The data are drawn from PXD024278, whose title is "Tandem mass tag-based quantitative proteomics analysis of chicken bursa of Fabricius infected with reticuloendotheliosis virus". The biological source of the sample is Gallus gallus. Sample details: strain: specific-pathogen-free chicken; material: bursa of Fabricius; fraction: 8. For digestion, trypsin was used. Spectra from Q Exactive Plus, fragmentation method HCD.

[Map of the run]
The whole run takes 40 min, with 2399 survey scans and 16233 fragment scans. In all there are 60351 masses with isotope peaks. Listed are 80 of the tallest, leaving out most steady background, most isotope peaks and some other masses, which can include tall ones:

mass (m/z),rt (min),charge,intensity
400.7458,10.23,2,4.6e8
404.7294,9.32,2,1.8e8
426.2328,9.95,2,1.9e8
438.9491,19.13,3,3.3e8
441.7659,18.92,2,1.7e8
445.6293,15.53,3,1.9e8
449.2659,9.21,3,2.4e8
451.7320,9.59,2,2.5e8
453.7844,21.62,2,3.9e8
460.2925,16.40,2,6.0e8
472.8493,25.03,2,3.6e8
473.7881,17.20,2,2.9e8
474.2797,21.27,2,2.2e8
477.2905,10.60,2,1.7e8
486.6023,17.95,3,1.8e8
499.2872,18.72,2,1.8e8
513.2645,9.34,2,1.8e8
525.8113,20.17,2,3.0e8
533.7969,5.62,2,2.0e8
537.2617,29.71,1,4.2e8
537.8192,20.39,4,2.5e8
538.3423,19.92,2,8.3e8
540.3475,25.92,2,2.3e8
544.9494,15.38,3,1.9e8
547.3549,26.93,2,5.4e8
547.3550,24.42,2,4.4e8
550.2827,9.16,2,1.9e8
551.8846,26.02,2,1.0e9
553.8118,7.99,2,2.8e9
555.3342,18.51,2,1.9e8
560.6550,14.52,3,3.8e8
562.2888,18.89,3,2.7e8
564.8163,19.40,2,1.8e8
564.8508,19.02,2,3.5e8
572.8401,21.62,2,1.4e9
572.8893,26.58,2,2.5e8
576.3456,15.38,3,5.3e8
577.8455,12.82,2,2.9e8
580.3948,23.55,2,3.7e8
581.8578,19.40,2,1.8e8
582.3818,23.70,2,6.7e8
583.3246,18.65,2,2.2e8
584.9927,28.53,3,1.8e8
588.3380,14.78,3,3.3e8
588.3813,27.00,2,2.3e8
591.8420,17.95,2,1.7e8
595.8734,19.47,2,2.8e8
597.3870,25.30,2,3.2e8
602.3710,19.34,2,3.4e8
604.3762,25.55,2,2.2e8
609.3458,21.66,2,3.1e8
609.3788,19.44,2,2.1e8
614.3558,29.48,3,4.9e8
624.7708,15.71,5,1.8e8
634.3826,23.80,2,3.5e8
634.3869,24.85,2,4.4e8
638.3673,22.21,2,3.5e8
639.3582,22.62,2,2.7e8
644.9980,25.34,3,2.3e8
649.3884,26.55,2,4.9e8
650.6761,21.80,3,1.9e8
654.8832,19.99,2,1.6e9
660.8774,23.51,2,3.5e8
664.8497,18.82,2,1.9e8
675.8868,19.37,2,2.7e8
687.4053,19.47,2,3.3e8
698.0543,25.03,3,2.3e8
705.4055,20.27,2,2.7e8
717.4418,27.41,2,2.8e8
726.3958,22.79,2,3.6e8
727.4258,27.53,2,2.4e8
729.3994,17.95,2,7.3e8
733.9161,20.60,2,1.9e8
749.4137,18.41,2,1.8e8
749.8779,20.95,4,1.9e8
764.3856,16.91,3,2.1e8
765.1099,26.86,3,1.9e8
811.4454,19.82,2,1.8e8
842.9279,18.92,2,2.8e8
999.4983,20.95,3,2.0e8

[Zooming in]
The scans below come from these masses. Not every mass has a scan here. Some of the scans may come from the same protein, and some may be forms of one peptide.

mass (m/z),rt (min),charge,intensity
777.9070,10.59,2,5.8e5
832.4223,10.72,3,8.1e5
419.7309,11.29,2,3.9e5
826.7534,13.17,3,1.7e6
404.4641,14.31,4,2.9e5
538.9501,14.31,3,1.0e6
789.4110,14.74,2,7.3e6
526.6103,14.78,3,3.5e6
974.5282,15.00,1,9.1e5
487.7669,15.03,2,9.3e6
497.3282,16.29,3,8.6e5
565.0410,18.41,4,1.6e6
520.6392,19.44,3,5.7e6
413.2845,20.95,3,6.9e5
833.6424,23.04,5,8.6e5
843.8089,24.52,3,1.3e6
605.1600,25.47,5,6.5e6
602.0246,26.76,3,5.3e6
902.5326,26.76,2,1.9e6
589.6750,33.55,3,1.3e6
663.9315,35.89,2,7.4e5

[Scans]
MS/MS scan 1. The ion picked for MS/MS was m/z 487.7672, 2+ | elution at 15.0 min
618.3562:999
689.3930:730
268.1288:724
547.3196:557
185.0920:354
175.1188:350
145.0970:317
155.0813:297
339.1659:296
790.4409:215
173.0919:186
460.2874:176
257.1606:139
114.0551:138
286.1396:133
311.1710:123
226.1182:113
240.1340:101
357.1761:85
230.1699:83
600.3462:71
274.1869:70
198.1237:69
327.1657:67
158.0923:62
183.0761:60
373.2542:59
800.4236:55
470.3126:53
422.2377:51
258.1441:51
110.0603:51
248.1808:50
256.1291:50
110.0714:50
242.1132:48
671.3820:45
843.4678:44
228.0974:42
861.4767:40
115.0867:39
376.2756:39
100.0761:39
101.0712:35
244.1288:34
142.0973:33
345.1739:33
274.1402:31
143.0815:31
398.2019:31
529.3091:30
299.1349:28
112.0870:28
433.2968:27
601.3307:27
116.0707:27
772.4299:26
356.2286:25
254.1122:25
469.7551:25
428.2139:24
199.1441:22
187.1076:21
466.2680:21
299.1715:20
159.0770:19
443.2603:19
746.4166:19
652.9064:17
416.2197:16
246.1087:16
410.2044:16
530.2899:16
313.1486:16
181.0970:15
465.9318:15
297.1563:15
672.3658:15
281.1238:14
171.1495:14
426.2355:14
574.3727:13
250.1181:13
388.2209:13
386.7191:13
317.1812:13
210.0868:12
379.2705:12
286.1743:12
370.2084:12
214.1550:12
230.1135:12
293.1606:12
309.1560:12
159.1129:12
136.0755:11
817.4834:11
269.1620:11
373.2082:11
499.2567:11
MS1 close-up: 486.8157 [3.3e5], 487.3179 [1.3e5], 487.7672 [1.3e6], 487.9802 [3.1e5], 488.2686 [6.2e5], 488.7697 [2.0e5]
Matched peaks:
  175.1188 y1+
  274.1869 y2+
  373.2542 y3+
  460.2874 y4+
  547.3196 y5+
  618.3562 y6+
  689.3930 y7+
  790.4409 y8+
  861.4767 y9+
  114.0551 b1+
  185.0920 b2+
  286.1396 b3+
  357.1761 b4+
  428.2139 b5+
  158.0923 y1-NH3+
  257.1606 y2-NH3+
  356.2286 y3-NH3+
  443.2603 y4-NH3+
  529.3091 y5-H2O+
  530.2899 y5-NH3+
  600.3462 y6-H2O+
  601.3307 y6-NH3+
  671.3820 y7-H2O+
  672.3658 y7-NH3+
  772.4299 y8-H2O+
  386.7191 y8-H2O++
  843.4678 y9-H2O+
  422.2377 y9-H2O++
  268.1288 b3-H2O+
  339.1659 b4-H2O+
  410.2044 b5-H2O+
  258.1441 a3+
  115.0867 int. AA-CO
  143.0815 int. AA
  145.0970 int. AT-CO
  155.0813 int. AT-H2O
  159.0770 int. AS
  159.1129 int. SV-CO
  171.1495 int. VV-CO
  173.0919 int. AT
  187.1076 int. SV
  199.1441 int. VV
  226.1182 int. ATA-H2O
  228.0974 int. ASS-H2O
  230.1135 int. AAS
  244.1288 int. ATA
  246.1087 int. ASS
  256.1291 int. SSV-H2O
  274.1402 int. SSV
  286.1743 int. SVV
  345.1739 int. ASSV
  373.2082 int. SSVV
  112.0870 imm. R-NH3
First choice: [Acetyl]-AATAASSVVR - confident
From: U3 small nucleolar RNA-associated protein 13 C-terminal domain-containing protein (RCJMB04_2i1, Q5ZMD3)

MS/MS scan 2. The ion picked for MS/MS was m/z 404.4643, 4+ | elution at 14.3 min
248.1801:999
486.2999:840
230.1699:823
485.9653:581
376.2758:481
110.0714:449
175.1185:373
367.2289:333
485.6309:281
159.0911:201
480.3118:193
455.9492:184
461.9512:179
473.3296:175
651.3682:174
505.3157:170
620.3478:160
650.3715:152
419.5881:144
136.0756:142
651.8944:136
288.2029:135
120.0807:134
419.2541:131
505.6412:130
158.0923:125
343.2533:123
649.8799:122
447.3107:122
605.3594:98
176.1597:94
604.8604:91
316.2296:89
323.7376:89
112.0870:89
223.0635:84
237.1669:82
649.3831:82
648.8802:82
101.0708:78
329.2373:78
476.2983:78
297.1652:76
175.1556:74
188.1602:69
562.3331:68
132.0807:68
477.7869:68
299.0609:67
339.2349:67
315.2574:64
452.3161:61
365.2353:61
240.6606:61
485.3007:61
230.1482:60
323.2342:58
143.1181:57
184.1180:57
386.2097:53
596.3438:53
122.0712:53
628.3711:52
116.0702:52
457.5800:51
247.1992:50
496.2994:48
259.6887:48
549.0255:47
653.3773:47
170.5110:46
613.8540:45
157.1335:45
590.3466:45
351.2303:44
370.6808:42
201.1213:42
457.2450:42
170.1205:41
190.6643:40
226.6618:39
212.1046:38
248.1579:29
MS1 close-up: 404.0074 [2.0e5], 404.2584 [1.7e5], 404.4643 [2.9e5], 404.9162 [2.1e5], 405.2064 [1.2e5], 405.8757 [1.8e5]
Matched peaks:
  376.2758 y1+
  473.3296 y2+
  237.1669 y2++
  367.2289 b1+
  184.1180 b1++
  297.1652 b3++
  370.6808 b4++
  339.2349 a1+
  110.0714 imm. H
  159.0911 imm. W
  230.1699 cleaved tag
First choice: [TMT6plex]-HPEM[Oxidation]ESWPK[TMT6plex] - probable
From: Protein CREG1 (CREG1, Q5ZJ73)

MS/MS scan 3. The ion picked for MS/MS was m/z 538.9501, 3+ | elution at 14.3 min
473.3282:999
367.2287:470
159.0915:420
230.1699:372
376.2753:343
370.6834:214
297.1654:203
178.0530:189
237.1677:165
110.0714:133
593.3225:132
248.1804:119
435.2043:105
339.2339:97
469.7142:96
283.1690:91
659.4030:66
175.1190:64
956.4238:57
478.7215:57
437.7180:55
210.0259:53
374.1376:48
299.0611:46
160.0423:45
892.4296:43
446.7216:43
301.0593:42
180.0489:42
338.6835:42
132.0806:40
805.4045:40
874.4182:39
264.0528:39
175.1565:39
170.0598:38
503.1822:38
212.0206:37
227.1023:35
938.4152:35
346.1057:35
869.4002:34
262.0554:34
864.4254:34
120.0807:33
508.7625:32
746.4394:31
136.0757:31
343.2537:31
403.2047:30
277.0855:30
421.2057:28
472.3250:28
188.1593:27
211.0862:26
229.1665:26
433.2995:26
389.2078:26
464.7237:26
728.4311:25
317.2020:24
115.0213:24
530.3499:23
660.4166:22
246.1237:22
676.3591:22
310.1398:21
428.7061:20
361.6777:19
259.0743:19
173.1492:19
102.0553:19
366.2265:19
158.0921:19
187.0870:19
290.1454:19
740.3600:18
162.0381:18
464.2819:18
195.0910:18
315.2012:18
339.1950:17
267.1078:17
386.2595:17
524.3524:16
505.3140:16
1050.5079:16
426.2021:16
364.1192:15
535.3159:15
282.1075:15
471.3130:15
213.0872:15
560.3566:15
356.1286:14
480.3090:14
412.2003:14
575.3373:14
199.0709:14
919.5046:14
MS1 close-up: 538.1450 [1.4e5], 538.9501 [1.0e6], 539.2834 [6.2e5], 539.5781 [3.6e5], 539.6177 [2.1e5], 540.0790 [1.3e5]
Same neutral mass as scan 2, at another charge and at about the same time. Recurring here: that scan's b1+, b3++, b4++, y1+, y2+ and y2++.
Matched peaks:
  376.2753 y1+
  473.3282 y2+
  237.1677 y2++
  659.4030 y3+
  746.4394 y4+
  367.2287 b1+
  464.2819 b2+
  593.3225 b3+
  297.1654 b3++
  740.3600 b4+
  370.6834 b4++
  869.4002 b5+
  435.2043 b5++
  478.7215 b6++
  728.4311 y4-H2O+
  676.3591 b4-CH4SO+
  361.6777 b4-H2O++
  805.4045 b5-CH4SO+
  426.2021 b5-H2O++
  892.4296 b6-CH4SO+
  938.4152 b6-H2O+
  469.7142 b6-H2O++
  339.2339 a1+
  227.1023 int. PE
  259.0743 int. EM[Oxidation]-H2O
  277.0855 int. EM[Oxidation]
  346.1057 int. M[Oxidation]ES-H2O
  356.1286 int. PEM[Oxidation]-H2O
  364.1192 int. M[Oxidation]ES
  374.1376 int. PEM[Oxidation]
  503.1822 int. PEM[Oxidation]E
  102.0553 imm. E
  110.0714 imm. H
  159.0915 imm. W
  230.1699 cleaved tag
First choice: [TMT6plex]-HPEM[Oxidation]ESWPK[TMT6plex] - confident
From: Protein CREG1 (CREG1, Q5ZJ73)

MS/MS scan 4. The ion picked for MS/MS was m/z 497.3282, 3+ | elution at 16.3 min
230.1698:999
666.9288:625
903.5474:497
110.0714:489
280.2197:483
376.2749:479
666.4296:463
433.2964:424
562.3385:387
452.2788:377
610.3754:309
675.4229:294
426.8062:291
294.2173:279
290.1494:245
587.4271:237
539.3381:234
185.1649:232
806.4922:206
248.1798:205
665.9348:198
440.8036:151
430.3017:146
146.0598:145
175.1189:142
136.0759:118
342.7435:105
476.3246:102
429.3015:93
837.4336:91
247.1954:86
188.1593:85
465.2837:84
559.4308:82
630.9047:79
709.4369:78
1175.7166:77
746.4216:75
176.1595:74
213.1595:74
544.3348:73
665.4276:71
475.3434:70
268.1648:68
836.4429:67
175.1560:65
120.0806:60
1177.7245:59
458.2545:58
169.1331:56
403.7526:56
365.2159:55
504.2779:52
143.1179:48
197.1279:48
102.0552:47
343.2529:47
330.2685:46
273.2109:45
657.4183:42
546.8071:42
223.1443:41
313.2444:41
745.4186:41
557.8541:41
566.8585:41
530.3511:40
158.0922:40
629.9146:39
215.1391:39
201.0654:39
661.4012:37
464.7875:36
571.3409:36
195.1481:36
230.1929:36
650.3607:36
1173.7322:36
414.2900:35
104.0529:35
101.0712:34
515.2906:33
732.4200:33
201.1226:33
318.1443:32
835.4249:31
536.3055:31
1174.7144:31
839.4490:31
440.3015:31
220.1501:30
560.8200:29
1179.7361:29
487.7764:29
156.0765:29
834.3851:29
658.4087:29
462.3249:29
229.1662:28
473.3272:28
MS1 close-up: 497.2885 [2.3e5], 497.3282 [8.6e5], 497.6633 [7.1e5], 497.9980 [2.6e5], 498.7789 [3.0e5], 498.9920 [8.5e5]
Matched peaks:
  376.2749 y1+
  539.3381 y2+
  610.3754 y3+
  709.4369 y4+
  806.4922 y5+
  403.7526 y5++
  903.5474 y6+
  452.2788 y6++
  587.4271 b1+
  294.2173 b1++
  342.7435 b2++
  440.8036 b4++
  476.3246 b5++
  557.8541 b6++
  559.4308 a1+
  268.1648 int. PVA
  365.2159 int. PPVA
  136.0759 imm. Y
  230.1698 cleaved tag
First choice: [TMT6plex]-K[TMT6plex]PPVAYK[TMT6plex] - confident
From: Pleckstrin homology domain containing A2 (PLEKHA2, A0A8V0Z1B3)

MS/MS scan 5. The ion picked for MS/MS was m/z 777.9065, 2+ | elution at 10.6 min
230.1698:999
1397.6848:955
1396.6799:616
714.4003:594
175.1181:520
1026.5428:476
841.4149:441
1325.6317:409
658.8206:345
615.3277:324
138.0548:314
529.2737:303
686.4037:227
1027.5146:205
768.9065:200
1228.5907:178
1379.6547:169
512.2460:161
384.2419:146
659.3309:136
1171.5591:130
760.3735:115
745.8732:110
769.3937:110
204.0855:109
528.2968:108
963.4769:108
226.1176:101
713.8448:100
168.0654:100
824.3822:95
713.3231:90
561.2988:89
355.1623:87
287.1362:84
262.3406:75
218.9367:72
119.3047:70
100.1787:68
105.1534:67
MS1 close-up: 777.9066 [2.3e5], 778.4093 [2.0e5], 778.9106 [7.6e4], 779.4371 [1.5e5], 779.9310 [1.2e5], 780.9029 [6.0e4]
Matched peaks:
  175.1181 y1+
  529.2737 y4+
  841.4149 y7+
  1027.5146 y9+
  1171.5591 y11+
  1228.5907 y12+
  384.2419 b2+
  528.2968 b4+
  615.3277 b5+
  714.4003 b6+
  1026.5428 b9+
  287.1362 y2-NH3+
  512.2460 y4-NH3+
  824.3822 y7-NH3+
  686.4037 a6+
  768.9065 p-H2O++
  769.3937 p-NH3++
  226.1176 int. QP
  355.1623 int. PQE
  230.1698 cleaved tag
First choice: [TMT6plex]-PGGSSVPSQPQER - confident
From: Pleckstrin homology domain containing A2 (PLEKHA2, A0A8V0Z1B3)

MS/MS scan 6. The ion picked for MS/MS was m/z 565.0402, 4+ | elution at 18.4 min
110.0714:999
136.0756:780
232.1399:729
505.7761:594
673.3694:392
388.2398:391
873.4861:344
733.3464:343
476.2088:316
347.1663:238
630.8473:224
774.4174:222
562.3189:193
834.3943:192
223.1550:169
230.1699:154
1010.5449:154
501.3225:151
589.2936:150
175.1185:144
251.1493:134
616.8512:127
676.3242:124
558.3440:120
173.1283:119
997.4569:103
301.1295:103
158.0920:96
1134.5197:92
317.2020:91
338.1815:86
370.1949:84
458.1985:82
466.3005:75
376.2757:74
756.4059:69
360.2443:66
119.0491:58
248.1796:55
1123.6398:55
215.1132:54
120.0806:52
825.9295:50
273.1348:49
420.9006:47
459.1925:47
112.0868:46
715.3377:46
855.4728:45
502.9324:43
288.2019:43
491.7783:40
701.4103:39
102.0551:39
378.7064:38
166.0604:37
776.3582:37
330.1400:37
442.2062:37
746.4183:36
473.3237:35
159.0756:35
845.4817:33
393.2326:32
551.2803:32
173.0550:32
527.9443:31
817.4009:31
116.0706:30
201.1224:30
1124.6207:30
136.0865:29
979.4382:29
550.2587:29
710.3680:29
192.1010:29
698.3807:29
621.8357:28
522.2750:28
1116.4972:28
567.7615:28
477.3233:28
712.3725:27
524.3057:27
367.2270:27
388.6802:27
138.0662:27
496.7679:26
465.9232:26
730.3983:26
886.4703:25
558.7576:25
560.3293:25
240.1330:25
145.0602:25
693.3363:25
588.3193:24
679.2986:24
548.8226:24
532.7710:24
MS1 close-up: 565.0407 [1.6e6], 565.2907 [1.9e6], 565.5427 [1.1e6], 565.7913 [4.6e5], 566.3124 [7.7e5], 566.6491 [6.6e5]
Matched peaks:
  175.1185 y1+
  232.1399 y2+
  347.1663 y3+
  476.2088 y4+
  589.2936 y5+
  676.3242 y6+
  733.3464 y7+
  834.3943 y8+
  997.4569 y9+
  1134.5197 y10+
  567.7615 y10++
  317.2020 b1+
  388.2398 b2+
  501.3225 b3+
  558.3440 b4+
  673.3694 b5+
  774.4174 b6+
  873.4861 b7+
  1010.5449 b8+
  505.7761 b8++
  562.3189 b9++
  630.8473 b10++
  420.9006 b10+++
  712.3725 b11++
  527.9443 b13+++
  158.0920 y1-NH3+
  215.1132 y2-NH3+
  330.1400 y3-NH3+
  458.1985 y4-H2O+
  715.3377 y7-H2O+
  979.4382 y9-H2O+
  1116.4972 y10-H2O+
  558.7576 y10-H2O++
  756.4059 b6-H2O+
  855.4728 b7-H2O+
  496.7679 b8-H2O++
  621.8357 b10-H2O++
  825.9295 b14-H2O++
  360.2443 a2+
  473.3237 a3+
  746.4183 a6+
  145.0602 int. GS
  159.0756 int. TG
  173.0550 int. GD
  173.1283 int. TV-CO
  201.1224 int. TV
  223.1550 int. HI-CO
  251.1493 int. HI
  273.1348 int. HY-CO
  301.1295 int. HY
  338.1815 int. TVH
  102.0551 imm. E
  110.0714 imm. H
  112.0868 imm. R-NH3
  136.0756 imm. Y
  230.1699 cleaved tag
First choice: [TMT6plex]-SALGDTVHIHYTGSLEDGR - confident
From: peptidylprolyl isomerase (FKBP11, A0A8V0ZIR3)

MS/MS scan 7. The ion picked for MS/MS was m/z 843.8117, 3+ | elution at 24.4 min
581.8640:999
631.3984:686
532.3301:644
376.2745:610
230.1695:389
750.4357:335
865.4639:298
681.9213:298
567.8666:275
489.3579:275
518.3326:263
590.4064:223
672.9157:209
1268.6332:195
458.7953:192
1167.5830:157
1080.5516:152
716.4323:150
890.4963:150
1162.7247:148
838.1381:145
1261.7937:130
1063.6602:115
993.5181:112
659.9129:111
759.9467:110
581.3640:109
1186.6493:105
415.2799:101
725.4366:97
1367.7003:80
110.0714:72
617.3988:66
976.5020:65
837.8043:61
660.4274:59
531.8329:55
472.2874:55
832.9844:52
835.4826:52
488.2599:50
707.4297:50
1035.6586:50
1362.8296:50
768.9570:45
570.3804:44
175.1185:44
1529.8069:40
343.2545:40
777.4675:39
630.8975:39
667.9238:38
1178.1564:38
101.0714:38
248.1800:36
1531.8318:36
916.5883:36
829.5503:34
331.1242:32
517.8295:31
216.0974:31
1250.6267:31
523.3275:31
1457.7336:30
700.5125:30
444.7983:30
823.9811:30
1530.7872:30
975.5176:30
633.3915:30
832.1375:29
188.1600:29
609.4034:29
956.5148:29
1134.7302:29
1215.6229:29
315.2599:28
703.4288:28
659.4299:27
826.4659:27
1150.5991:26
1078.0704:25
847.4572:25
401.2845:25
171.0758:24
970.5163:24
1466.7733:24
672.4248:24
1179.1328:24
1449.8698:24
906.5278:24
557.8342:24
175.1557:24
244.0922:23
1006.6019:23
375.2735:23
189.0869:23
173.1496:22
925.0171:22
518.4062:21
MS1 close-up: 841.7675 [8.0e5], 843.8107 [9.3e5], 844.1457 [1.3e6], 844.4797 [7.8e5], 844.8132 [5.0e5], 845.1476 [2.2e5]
Matched peaks:
  376.2745 y1+
  489.3579 y2+
  590.4064 y3+
  750.4357 y4+
  865.4639 y5+
  993.5181 y6+
  1080.5516 y7+
  1167.5830 y8+
  1268.6332 y9+
  1367.7003 y10+
  1466.7733 y11+
  343.2545 b1+
  700.5125 b2+
  829.5503 b3+
  415.2799 b3++
  916.5883 b4+
  458.7953 b4++
  1063.6602 b5+
  532.3301 b5++
  1162.7247 b6+
  581.8640 b6++
  1261.7937 b7+
  631.3984 b7++
  1362.8296 b8+
  681.9213 b8++
  1449.8698 b9+
  725.4366 b9++
  768.9570 b10++
  832.9844 b11++
  890.4963 b12++
  970.5163 b13++
  847.4572 y5-H2O+
  975.5176 y6-H2O+
  976.5020 y6-NH3+
  488.2599 y6-H2O++
  1250.6267 y9-H2O+
  523.3275 b5-H2O++
  672.9157 b8-H2O++
  716.4323 b9-H2O++
  759.9467 b10-H2O++
  823.9811 b11-H2O++
  315.2599 a1+
  1035.6586 a5+
  1134.7302 a6+
  837.8043 p-H2O+++
  838.1381 p-NH3+++
  171.0758 int. TS-H2O
  189.0869 int. TS
  216.0974 int. SQ
  244.0922 int. QD
  331.1242 int. SQD
  101.0714 imm. Q
  230.1695 cleaved tag
First choice: [TMT6plex]-LK[TMT6plex]ESFVVTSSQDC[Carbamidomethyl]TIK[TMT6plex] - confident
From: U3 small nucleolar RNA-associated protein 13 C-terminal domain-containing protein (RCJMB04_2i1, Q5ZMD3)

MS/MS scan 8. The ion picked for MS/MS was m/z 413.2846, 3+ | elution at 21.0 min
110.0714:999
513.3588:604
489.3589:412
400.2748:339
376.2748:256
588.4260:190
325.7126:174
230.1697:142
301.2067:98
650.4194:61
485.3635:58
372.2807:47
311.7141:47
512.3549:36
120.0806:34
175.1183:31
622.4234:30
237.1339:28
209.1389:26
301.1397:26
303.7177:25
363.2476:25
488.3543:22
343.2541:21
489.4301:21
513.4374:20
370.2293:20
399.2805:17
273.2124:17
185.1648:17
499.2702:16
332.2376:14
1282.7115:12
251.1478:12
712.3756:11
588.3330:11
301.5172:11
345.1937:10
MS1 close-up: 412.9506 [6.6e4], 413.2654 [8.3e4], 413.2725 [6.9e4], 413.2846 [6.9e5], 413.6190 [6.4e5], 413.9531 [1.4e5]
Matched peaks:
  376.2748 y1+
  489.3589 y2+
  588.4260 y3+
  363.2476 y4++
  301.2067 b1+
  400.2748 b2+
  513.3588 b3+
  650.4194 b4+
  325.7126 b4++
  273.2124 a1+
  372.2807 a2+
  485.3635 a3+
  622.4234 a4+
  209.1389 int. HV-CO
  237.1339 int. HV
  251.1478 int. LH
  110.0714 imm. H
  230.1697 cleaved tag
First choice: [TMT6plex]-AVLHVLK[TMT6plex] - confident
From: Ectopic P-granules 5 autophagy tethering factor (EPG5, A0A8V0YD01)

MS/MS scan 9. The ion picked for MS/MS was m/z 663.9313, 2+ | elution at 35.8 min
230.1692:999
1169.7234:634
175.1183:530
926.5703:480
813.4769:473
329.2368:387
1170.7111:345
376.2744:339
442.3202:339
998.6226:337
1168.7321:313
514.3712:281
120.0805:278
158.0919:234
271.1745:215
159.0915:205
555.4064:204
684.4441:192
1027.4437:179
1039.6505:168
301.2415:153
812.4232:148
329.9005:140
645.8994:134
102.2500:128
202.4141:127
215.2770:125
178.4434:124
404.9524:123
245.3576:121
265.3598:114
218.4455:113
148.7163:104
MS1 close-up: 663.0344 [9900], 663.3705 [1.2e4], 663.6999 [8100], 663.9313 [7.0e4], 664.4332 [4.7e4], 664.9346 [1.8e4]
Matched peaks:
  175.1183 y1+
  514.3712 y4+
  998.6226 y8+
  329.2368 b1+
  442.3202 b2+
  555.4064 b3+
  684.4441 b4+
  813.4769 b5+
  926.5703 b6+
  1039.6505 b7+
  158.0919 y1-NH3+
  271.1745 y2-NH3+
  301.2415 a1+
  230.1692 cleaved tag
First choice: [TMT6plex]-VLLEELILR - confident
From: glucuronosyltransferase (UGT2A1, A0A8V0XIM9)

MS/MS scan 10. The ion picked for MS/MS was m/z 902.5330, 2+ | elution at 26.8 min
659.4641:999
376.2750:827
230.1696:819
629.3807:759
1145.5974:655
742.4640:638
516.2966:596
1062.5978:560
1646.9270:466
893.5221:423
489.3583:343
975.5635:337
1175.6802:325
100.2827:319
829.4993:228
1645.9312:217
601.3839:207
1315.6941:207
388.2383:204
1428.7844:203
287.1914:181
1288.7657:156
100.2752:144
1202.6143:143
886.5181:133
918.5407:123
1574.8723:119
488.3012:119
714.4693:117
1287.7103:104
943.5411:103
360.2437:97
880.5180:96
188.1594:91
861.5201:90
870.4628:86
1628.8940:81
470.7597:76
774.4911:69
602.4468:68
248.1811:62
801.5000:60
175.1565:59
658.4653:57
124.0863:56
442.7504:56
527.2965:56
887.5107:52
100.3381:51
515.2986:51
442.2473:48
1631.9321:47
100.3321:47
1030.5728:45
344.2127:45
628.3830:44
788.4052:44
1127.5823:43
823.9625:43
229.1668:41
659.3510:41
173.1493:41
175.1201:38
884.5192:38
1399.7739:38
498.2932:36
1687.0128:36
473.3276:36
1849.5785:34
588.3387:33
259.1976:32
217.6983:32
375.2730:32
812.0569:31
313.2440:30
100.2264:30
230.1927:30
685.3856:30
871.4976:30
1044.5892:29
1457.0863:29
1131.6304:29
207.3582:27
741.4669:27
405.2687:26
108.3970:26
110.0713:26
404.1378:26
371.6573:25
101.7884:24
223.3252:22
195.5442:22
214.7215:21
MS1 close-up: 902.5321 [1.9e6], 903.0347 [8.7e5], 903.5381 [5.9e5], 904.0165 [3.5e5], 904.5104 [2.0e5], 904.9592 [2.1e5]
Matched peaks:
  376.2750 y1+
  489.3583 y2+
  602.4468 y3+
  659.4641 y4+
  774.4911 y5+
  861.5201 y6+
  918.5407 y7+
  975.5635 y8+
  1062.5978 y9+
  1175.6802 y10+
  588.3387 y10++
  1288.7657 y11+
  287.1914 b1+
  388.2383 b2+
  516.2966 b3+
  629.3807 b4+
  742.4640 b5+
  829.4993 b6+
  886.5181 b7+
  943.5411 b8+
  1030.5728 b9+
  1145.5974 b10+
  1202.6143 b11+
  1315.6941 b12+
  1428.7844 b13+
  1044.5892 y9-H2O+
  1127.5823 b10-H2O+
  259.1976 a1+
  360.2437 a2+
  488.3012 a3+
  601.3839 a4+
  714.4693 a5+
  801.5000 a6+
  1287.7103 a12+
  893.5221 p-H2O++
  230.1696 cleaved tag
First choice: [TMT6plex]-GTQLLSGGSDGLLK[TMT6plex] - confident
From: U3 small nucleolar RNA-associated protein 13 C-terminal domain-containing protein (RCJMB04_2i1, Q5ZMD3)

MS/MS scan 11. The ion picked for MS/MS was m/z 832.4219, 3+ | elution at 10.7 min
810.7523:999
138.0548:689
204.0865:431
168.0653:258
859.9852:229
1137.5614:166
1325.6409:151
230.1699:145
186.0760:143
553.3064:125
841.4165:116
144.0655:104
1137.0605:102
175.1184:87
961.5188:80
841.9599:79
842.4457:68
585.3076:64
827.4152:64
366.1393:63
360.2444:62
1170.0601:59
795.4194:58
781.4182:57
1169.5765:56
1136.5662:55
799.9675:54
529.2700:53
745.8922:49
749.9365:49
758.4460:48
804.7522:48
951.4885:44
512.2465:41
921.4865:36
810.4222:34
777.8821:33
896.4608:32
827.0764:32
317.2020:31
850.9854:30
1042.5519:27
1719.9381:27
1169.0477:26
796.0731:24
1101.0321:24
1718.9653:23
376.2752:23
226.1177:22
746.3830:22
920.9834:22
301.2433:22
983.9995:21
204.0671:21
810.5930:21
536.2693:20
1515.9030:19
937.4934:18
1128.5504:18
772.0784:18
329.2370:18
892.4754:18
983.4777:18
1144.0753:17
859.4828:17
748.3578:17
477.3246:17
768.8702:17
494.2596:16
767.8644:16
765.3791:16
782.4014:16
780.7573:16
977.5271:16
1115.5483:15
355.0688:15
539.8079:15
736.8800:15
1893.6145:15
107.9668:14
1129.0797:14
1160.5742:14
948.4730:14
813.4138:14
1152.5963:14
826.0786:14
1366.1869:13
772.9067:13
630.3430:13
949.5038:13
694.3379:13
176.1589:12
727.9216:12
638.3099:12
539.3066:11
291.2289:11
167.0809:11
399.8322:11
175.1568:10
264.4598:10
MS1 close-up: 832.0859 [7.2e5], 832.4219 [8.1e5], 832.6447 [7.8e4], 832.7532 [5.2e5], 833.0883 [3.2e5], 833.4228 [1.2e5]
Matched peaks:
  175.1184 y1+
  529.2700 y4+
  841.4165 y7+
  1325.6409 y13+
  841.9599 y14++
  892.4754 y15++
  317.2020 b1+
  585.3076 b6++
  777.8821 b11++
  827.4152 b12++
  983.4777 b15++
  1160.5742 b18++
  512.2465 y4-NH3+
  1152.5963 b6-NH3+
  768.8702 b11-H2O++
  536.2693 a3+
  810.7523 p-CH4SO+++
  826.0786 p-H2O+++
  230.1699 cleaved tag
First choice: [TMT6plex]-SC[Carbamidomethyl]SM[Oxidation]TK[TMT6plex]PGGSSVPSQPQER isolated at M+1 - likely
From: Pleckstrin homology domain containing A2 (PLEKHA2, A0A8V0Z1B3), if the peptide is right

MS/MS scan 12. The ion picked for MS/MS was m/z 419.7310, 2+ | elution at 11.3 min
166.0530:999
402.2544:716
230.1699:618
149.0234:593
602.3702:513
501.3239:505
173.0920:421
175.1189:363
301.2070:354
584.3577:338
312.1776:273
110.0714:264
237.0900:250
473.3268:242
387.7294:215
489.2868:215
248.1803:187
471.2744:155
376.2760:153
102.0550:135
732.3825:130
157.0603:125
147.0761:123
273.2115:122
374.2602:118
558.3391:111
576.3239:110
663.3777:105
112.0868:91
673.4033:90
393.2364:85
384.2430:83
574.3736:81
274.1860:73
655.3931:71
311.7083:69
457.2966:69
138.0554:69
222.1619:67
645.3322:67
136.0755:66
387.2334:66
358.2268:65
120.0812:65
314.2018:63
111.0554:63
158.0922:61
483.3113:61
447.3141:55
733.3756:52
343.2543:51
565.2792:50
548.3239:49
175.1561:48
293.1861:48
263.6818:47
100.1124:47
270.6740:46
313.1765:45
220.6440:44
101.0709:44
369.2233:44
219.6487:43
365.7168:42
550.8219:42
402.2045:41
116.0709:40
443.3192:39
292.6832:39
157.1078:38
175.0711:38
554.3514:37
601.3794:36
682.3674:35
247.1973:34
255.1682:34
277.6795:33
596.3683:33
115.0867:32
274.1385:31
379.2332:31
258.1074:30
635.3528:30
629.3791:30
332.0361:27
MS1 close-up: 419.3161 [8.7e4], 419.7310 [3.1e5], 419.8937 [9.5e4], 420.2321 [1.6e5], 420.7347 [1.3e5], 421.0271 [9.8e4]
Matched peaks: nothing assigned
First choice: unknown

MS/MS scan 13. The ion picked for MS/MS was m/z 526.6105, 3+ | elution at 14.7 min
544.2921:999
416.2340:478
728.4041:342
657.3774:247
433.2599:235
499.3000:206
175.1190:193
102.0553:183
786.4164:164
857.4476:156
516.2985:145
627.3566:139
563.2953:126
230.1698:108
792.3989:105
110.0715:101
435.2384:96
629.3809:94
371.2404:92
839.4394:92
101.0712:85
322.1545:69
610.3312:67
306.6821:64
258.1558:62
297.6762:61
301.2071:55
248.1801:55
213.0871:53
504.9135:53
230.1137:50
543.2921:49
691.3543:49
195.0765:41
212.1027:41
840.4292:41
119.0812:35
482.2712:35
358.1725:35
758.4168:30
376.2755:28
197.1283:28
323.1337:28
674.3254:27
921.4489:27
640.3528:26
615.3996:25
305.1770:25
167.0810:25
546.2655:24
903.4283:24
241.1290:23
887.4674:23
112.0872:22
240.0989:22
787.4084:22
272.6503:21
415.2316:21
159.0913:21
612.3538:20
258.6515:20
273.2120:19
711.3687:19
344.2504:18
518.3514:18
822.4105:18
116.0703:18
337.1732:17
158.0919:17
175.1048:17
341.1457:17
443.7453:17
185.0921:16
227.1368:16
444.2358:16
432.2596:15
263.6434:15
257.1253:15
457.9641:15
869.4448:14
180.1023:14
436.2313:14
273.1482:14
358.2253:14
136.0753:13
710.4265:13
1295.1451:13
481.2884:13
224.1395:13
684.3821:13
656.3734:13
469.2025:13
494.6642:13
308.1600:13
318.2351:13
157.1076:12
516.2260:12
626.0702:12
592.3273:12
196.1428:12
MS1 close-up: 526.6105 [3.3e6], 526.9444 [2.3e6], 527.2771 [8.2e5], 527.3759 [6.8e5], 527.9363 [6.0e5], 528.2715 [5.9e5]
Matched peaks:
  175.1190 y1+
  322.1545 y2+
  435.2384 y3+
  563.2953 y4+
  691.3543 y5+
  792.3989 y6+
  921.4489 y7+
  301.2071 b1+
  416.2340 b2+
  544.2921 b3+
  657.3774 b4+
  786.4164 b5+
  887.4674 b6+
  157.1076 y1-H2O+
  158.0919 y1-NH3+
  258.1558 y2-CH4SO+
  371.2404 y3-CH4SO+
  499.3000 y4-CH4SO+
  546.2655 y4-NH3+
  627.3566 y5-CH4SO+
  674.3254 y5-NH3+
  728.4041 y6-CH4SO+
  857.4476 y7-CH4SO+
  903.4283 y7-H2O+
  640.3528 b4-NH3+
  273.2120 a1+
  516.2985 a3+
  629.3809 a4+
  212.1027 int. TQ-H2O
  230.1137 int. TQ
  257.1253 int. QQ
  358.1725 int. TQQ
  101.0712 imm. Q
  102.0553 imm. E
  112.0872 imm. R-NH3
  230.1698 cleaved tag
First choice: [TMT6plex]-ADQIETQQLM[Oxidation]R - confident
From: EHD3 protein (RCJMB04_3g13, Q5ZM17)

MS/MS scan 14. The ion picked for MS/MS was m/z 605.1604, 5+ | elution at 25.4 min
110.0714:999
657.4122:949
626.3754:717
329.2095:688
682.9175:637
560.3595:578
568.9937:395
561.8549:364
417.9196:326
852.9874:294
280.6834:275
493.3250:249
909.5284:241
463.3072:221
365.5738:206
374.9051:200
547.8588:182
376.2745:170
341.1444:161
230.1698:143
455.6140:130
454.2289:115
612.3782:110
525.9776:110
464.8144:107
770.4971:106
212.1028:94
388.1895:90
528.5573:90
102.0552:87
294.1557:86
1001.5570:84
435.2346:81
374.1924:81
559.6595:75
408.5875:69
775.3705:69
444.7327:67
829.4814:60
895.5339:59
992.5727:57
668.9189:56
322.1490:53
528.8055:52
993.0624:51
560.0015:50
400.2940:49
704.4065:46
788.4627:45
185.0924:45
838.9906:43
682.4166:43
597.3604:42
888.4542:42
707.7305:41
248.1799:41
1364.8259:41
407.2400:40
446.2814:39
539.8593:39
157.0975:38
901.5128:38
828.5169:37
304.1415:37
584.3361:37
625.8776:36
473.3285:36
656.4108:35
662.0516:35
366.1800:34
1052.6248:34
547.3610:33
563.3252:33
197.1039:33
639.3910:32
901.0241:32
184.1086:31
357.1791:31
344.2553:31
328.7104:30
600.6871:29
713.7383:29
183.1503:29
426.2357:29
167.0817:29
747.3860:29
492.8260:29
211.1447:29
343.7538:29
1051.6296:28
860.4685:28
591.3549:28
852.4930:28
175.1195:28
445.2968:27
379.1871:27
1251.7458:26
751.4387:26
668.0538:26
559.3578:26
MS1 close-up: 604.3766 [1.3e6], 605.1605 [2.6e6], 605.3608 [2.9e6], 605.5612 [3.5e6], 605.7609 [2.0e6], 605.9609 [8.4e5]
Matched peaks:
  376.2745 y1+
  463.3072 y2+
  560.3595 y3+
  280.6834 y3++
  657.4122 y4+
  329.2095 y4++
  770.4971 y5+
  829.4814 y13++
  343.7538 b2++
  400.2940 b3++
  464.8144 b4++
  493.3250 b5++
  561.8549 b6++
  374.9051 b6+++
  1251.7458 b7+
  626.3754 b7++
  417.9196 b7+++
  1364.8259 b8+
  682.9175 b8++
  455.6140 b8+++
  788.4627 b10++
  525.9776 b10+++
  852.9874 b11++
  568.9937 b11+++
  909.5284 b12++
  668.0538 b14+++
  713.7383 b15+++
  445.2968 y2-H2O+
  446.2814 y2-NH3+
  992.5727 b14-H2O++
  993.0624 b14-NH3++
  157.0975 int. PS-CO
  167.0817 int. PS-H2O
  183.1503 int. LP-CO
  184.1086 int. PN-CO
  185.0924 int. PS
  211.1447 int. LP
  212.1028 int. PN
  304.1415 int. PSH-H2O
  322.1490 int. PSH
  341.1444 int. PNE
  357.1791 int. NEL
  435.2346 int. LPSH
  454.2289 int. ELPN
  102.0552 imm. E
  110.0714 imm. H
  230.1698 cleaved tag
First choice: [TMT6plex]-VK[TMT6plex]LEGHELPNELPSHLLPPSK[TMT6plex] - confident
From: EHD3 protein (RCJMB04_3g13, Q5ZM17)

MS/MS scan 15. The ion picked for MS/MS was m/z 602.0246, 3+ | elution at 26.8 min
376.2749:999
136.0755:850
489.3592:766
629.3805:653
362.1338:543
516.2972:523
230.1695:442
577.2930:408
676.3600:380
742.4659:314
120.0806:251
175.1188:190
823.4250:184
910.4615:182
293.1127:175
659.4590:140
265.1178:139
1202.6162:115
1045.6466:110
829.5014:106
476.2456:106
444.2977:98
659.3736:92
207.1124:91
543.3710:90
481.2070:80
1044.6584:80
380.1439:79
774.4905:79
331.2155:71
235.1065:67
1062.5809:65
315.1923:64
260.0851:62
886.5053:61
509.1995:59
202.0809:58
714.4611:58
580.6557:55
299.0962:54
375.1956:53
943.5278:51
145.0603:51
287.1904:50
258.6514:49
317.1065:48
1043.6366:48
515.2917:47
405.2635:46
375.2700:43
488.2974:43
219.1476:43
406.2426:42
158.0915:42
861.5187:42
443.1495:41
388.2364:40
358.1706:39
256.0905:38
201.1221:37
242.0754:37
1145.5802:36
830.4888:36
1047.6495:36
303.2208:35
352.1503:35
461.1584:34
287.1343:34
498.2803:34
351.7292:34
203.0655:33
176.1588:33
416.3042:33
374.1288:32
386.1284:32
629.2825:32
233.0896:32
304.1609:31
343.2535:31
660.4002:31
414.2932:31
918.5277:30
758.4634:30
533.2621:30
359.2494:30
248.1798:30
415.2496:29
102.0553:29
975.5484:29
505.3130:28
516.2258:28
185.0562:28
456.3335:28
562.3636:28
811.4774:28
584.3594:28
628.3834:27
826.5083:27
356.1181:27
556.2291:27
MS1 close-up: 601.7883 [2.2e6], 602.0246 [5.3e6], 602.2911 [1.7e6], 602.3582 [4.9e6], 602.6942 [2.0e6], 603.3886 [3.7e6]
Same neutral mass as scan 10, at another charge and at about the same time. The peaks in common include scan 10's y1+, y2+, y4+, y5+, y6+, y7+, y8+ and y9+.
Matched peaks:
  376.2749 y1+
  489.3592 y2+
  659.4590 y4+
  774.4905 y5+
  861.5187 y6+
  918.5277 y7+
  975.5484 y8+
  1062.5809 y9+
  287.1904 b1+
  388.2364 b2+
  516.2972 b3+
  629.3805 b4+
  742.4659 b5+
  829.5014 b6+
  886.5053 b7+
  943.5278 b8+
  1145.5802 b10+
  1202.6162 b11+
  359.2494 y1-NH3+
  498.2803 b3-H2O+
  811.4774 b6-H2O+
  488.2974 a3+
  202.0809 int. SGG
  242.0754 int. GSD-H2O
  260.0851 int. GSD
  317.1065 int. GGSD
  230.1695 cleaved tag
First choice: [TMT6plex]-GTQLLSGGSDGLLK[TMT6plex] - confident
From: U3 small nucleolar RNA-associated protein 13 C-terminal domain-containing protein (RCJMB04_2i1, Q5ZMD3)

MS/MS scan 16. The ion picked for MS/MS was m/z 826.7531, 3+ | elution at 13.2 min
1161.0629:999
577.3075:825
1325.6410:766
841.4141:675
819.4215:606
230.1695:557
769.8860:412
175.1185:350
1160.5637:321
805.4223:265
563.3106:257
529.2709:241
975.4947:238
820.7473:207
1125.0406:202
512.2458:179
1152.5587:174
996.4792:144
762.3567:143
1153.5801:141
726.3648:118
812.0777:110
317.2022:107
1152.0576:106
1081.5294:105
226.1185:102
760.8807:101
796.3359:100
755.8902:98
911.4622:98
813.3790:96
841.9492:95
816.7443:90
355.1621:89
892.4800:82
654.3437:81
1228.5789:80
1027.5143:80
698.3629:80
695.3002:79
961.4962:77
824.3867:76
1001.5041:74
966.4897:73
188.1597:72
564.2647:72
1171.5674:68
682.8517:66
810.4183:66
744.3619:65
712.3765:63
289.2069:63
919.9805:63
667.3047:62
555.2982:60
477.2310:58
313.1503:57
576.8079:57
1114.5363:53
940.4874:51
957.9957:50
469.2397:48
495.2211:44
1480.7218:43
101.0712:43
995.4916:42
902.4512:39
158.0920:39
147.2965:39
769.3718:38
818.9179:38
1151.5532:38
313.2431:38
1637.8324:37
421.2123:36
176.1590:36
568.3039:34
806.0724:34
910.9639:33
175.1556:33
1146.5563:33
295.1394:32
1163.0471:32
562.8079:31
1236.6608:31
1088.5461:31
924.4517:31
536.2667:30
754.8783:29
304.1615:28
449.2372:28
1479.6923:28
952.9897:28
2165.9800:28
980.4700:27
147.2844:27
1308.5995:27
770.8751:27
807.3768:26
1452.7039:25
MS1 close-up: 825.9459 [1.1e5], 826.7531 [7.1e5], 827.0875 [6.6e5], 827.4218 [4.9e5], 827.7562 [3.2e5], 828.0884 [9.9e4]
Compared with scan 5, the neutral mass is about 923.44 Da heavier. The peaks in common include that scan's y1+, y4+, y7+, y9+, y11+ and y12+. Moved by the same mass: that scan's b6+ to 1637.8324 (b12+ here).
Matched peaks:
  175.1185 y1+
  304.1615 y2+
  529.2709 y4+
  744.3619 y6+
  841.4141 y7+
  421.2123 y7++
  940.4874 y8+
  1027.5143 y9+
  1114.5363 y10+
  1171.5674 y11+
  1228.5789 y12+
  1325.6410 y13+
  841.9492 y14++
  892.4800 y15++
  957.9957 y16++
  1001.5041 y17++
  1081.5294 y18++
  317.2022 b1+
  477.2310 b2+
  564.2647 b3+
  695.3002 b4+
  577.3075 b6++
  654.3437 b8++
  682.8517 b9++
  726.3648 b10++
  769.8860 b11++
  1637.8324 b12+
  819.4215 b12++
  911.4622 b14++
  975.4947 b15++
  1152.5587 b18++
  158.0920 y1-NH3+
  512.2458 y4-NH3+
  824.3867 y7-NH3+
  1308.5995 y13-NH3+
  568.3039 b6-H2O++
  760.8807 b11-H2O++
  810.4183 b12-H2O++
  902.4512 b14-H2O++
  966.4897 b15-H2O++
  289.2069 a1+
  449.2372 a2+
  536.2667 a3+
  667.3047 a4+
  820.7473 p-H2O+++
  226.1185 int. QP
  295.1394 int. PSQ-H2O
  313.1503 int. PSQ
  355.1621 int. PQE
  101.0712 imm. Q
  230.1695 cleaved tag
First choice: [TMT6plex]-SC[Carbamidomethyl]SMTK[TMT6plex]PGGSSVPSQPQER - confident
From: Pleckstrin homology domain containing A2 (PLEKHA2, A0A8V0Z1B3)

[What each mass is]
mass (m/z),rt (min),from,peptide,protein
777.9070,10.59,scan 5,[TMT6plex]-PGGSSVPSQPQER,PLEKHA2
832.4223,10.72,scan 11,[TMT6plex]-SC[Carbamidomethyl]SM[Oxidation]TK[TMT6plex]PGGSSVPSQPQER isolated at M+1 (uncertain),"PLEKHA2, if the peptide is right"
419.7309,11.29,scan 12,unknown,-
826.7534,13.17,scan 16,[TMT6plex]-SC[Carbamidomethyl]SMTK[TMT6plex]PGGSSVPSQPQER,PLEKHA2
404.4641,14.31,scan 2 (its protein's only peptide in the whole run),[TMT6plex]-HPEM[Oxidation]ESWPK[TMT6plex],CREG1 (rests on one peptide)
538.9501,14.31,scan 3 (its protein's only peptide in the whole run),[TMT6plex]-HPEM[Oxidation]ESWPK[TMT6plex],CREG1 (rests on one peptide)
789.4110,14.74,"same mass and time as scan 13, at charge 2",[TMT6plex]-ADQIETQQLM[Oxidation]R,EHD3 protein (Q5ZM17)
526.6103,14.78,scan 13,[TMT6plex]-ADQIETQQLM[Oxidation]R,EHD3 protein (Q5ZM17)
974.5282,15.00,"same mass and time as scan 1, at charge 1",[Acetyl]-AATAASSVVR,U3 small nucleolar RNA-associated protein 13 C-terminal domain-containing protein (Q5ZMD3)
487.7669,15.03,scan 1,[Acetyl]-AATAASSVVR,U3 small nucleolar RNA-associated protein 13 C-terminal domain-containing protein (Q5ZMD3)
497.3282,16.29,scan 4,[TMT6plex]-K[TMT6plex]PPVAYK[TMT6plex],PLEKHA2
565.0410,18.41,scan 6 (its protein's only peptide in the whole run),[TMT6plex]-SALGDTVHIHYTGSLEDGR,FKBP11 (rests on one peptide)
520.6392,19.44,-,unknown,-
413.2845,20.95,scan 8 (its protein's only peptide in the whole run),[TMT6plex]-AVLHVLK[TMT6plex],EPG5 (rests on one peptide)
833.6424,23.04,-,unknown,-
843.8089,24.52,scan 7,[TMT6plex]-LK[TMT6plex]ESFVVTSSQDC[Carbamidomethyl]TIK[TMT6plex],U3 small nucleolar RNA-associated protein 13 C-terminal domain-containing protein (Q5ZMD3)
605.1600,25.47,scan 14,[TMT6plex]-VK[TMT6plex]LEGHELPNELPSHLLPPSK[TMT6plex],EHD3 protein (Q5ZM17)
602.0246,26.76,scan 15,[TMT6plex]-GTQLLSGGSDGLLK[TMT6plex],U3 small nucleolar RNA-associated protein 13 C-terminal domain-containing protein (Q5ZMD3)
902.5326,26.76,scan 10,[TMT6plex]-GTQLLSGGSDGLLK[TMT6plex],U3 small nucleolar RNA-associated protein 13 C-terminal domain-containing protein (Q5ZMD3)
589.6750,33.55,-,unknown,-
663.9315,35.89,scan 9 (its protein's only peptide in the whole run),[TMT6plex]-VLLEELILR,UGT2A1 (rests on one peptide)

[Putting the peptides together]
- Scans 1, 7, 10 and 15: 3 peptides of U3 small nucleolar RNA-associated protein 13 C-terminal domain-containing protein (RCJMB04_2i1, Q5ZMD3). These scans cover residues 2-11, 442-457 and 586-599 of its 812 residues.
- Scans 4, 5 and 16: 3 peptides of Pleckstrin homology domain containing A2 (PLEKHA2, A0A8V0Z1B3). These scans cover residues 167-173 and 340-358 of its 436 residues. Scan 11 may belong here too.
- Scans 13 and 14: 2 peptides of EHD3 protein (RCJMB04_3g13, Q5ZM17). These scans cover residues 221-231 and 510-530 of its 535 residues.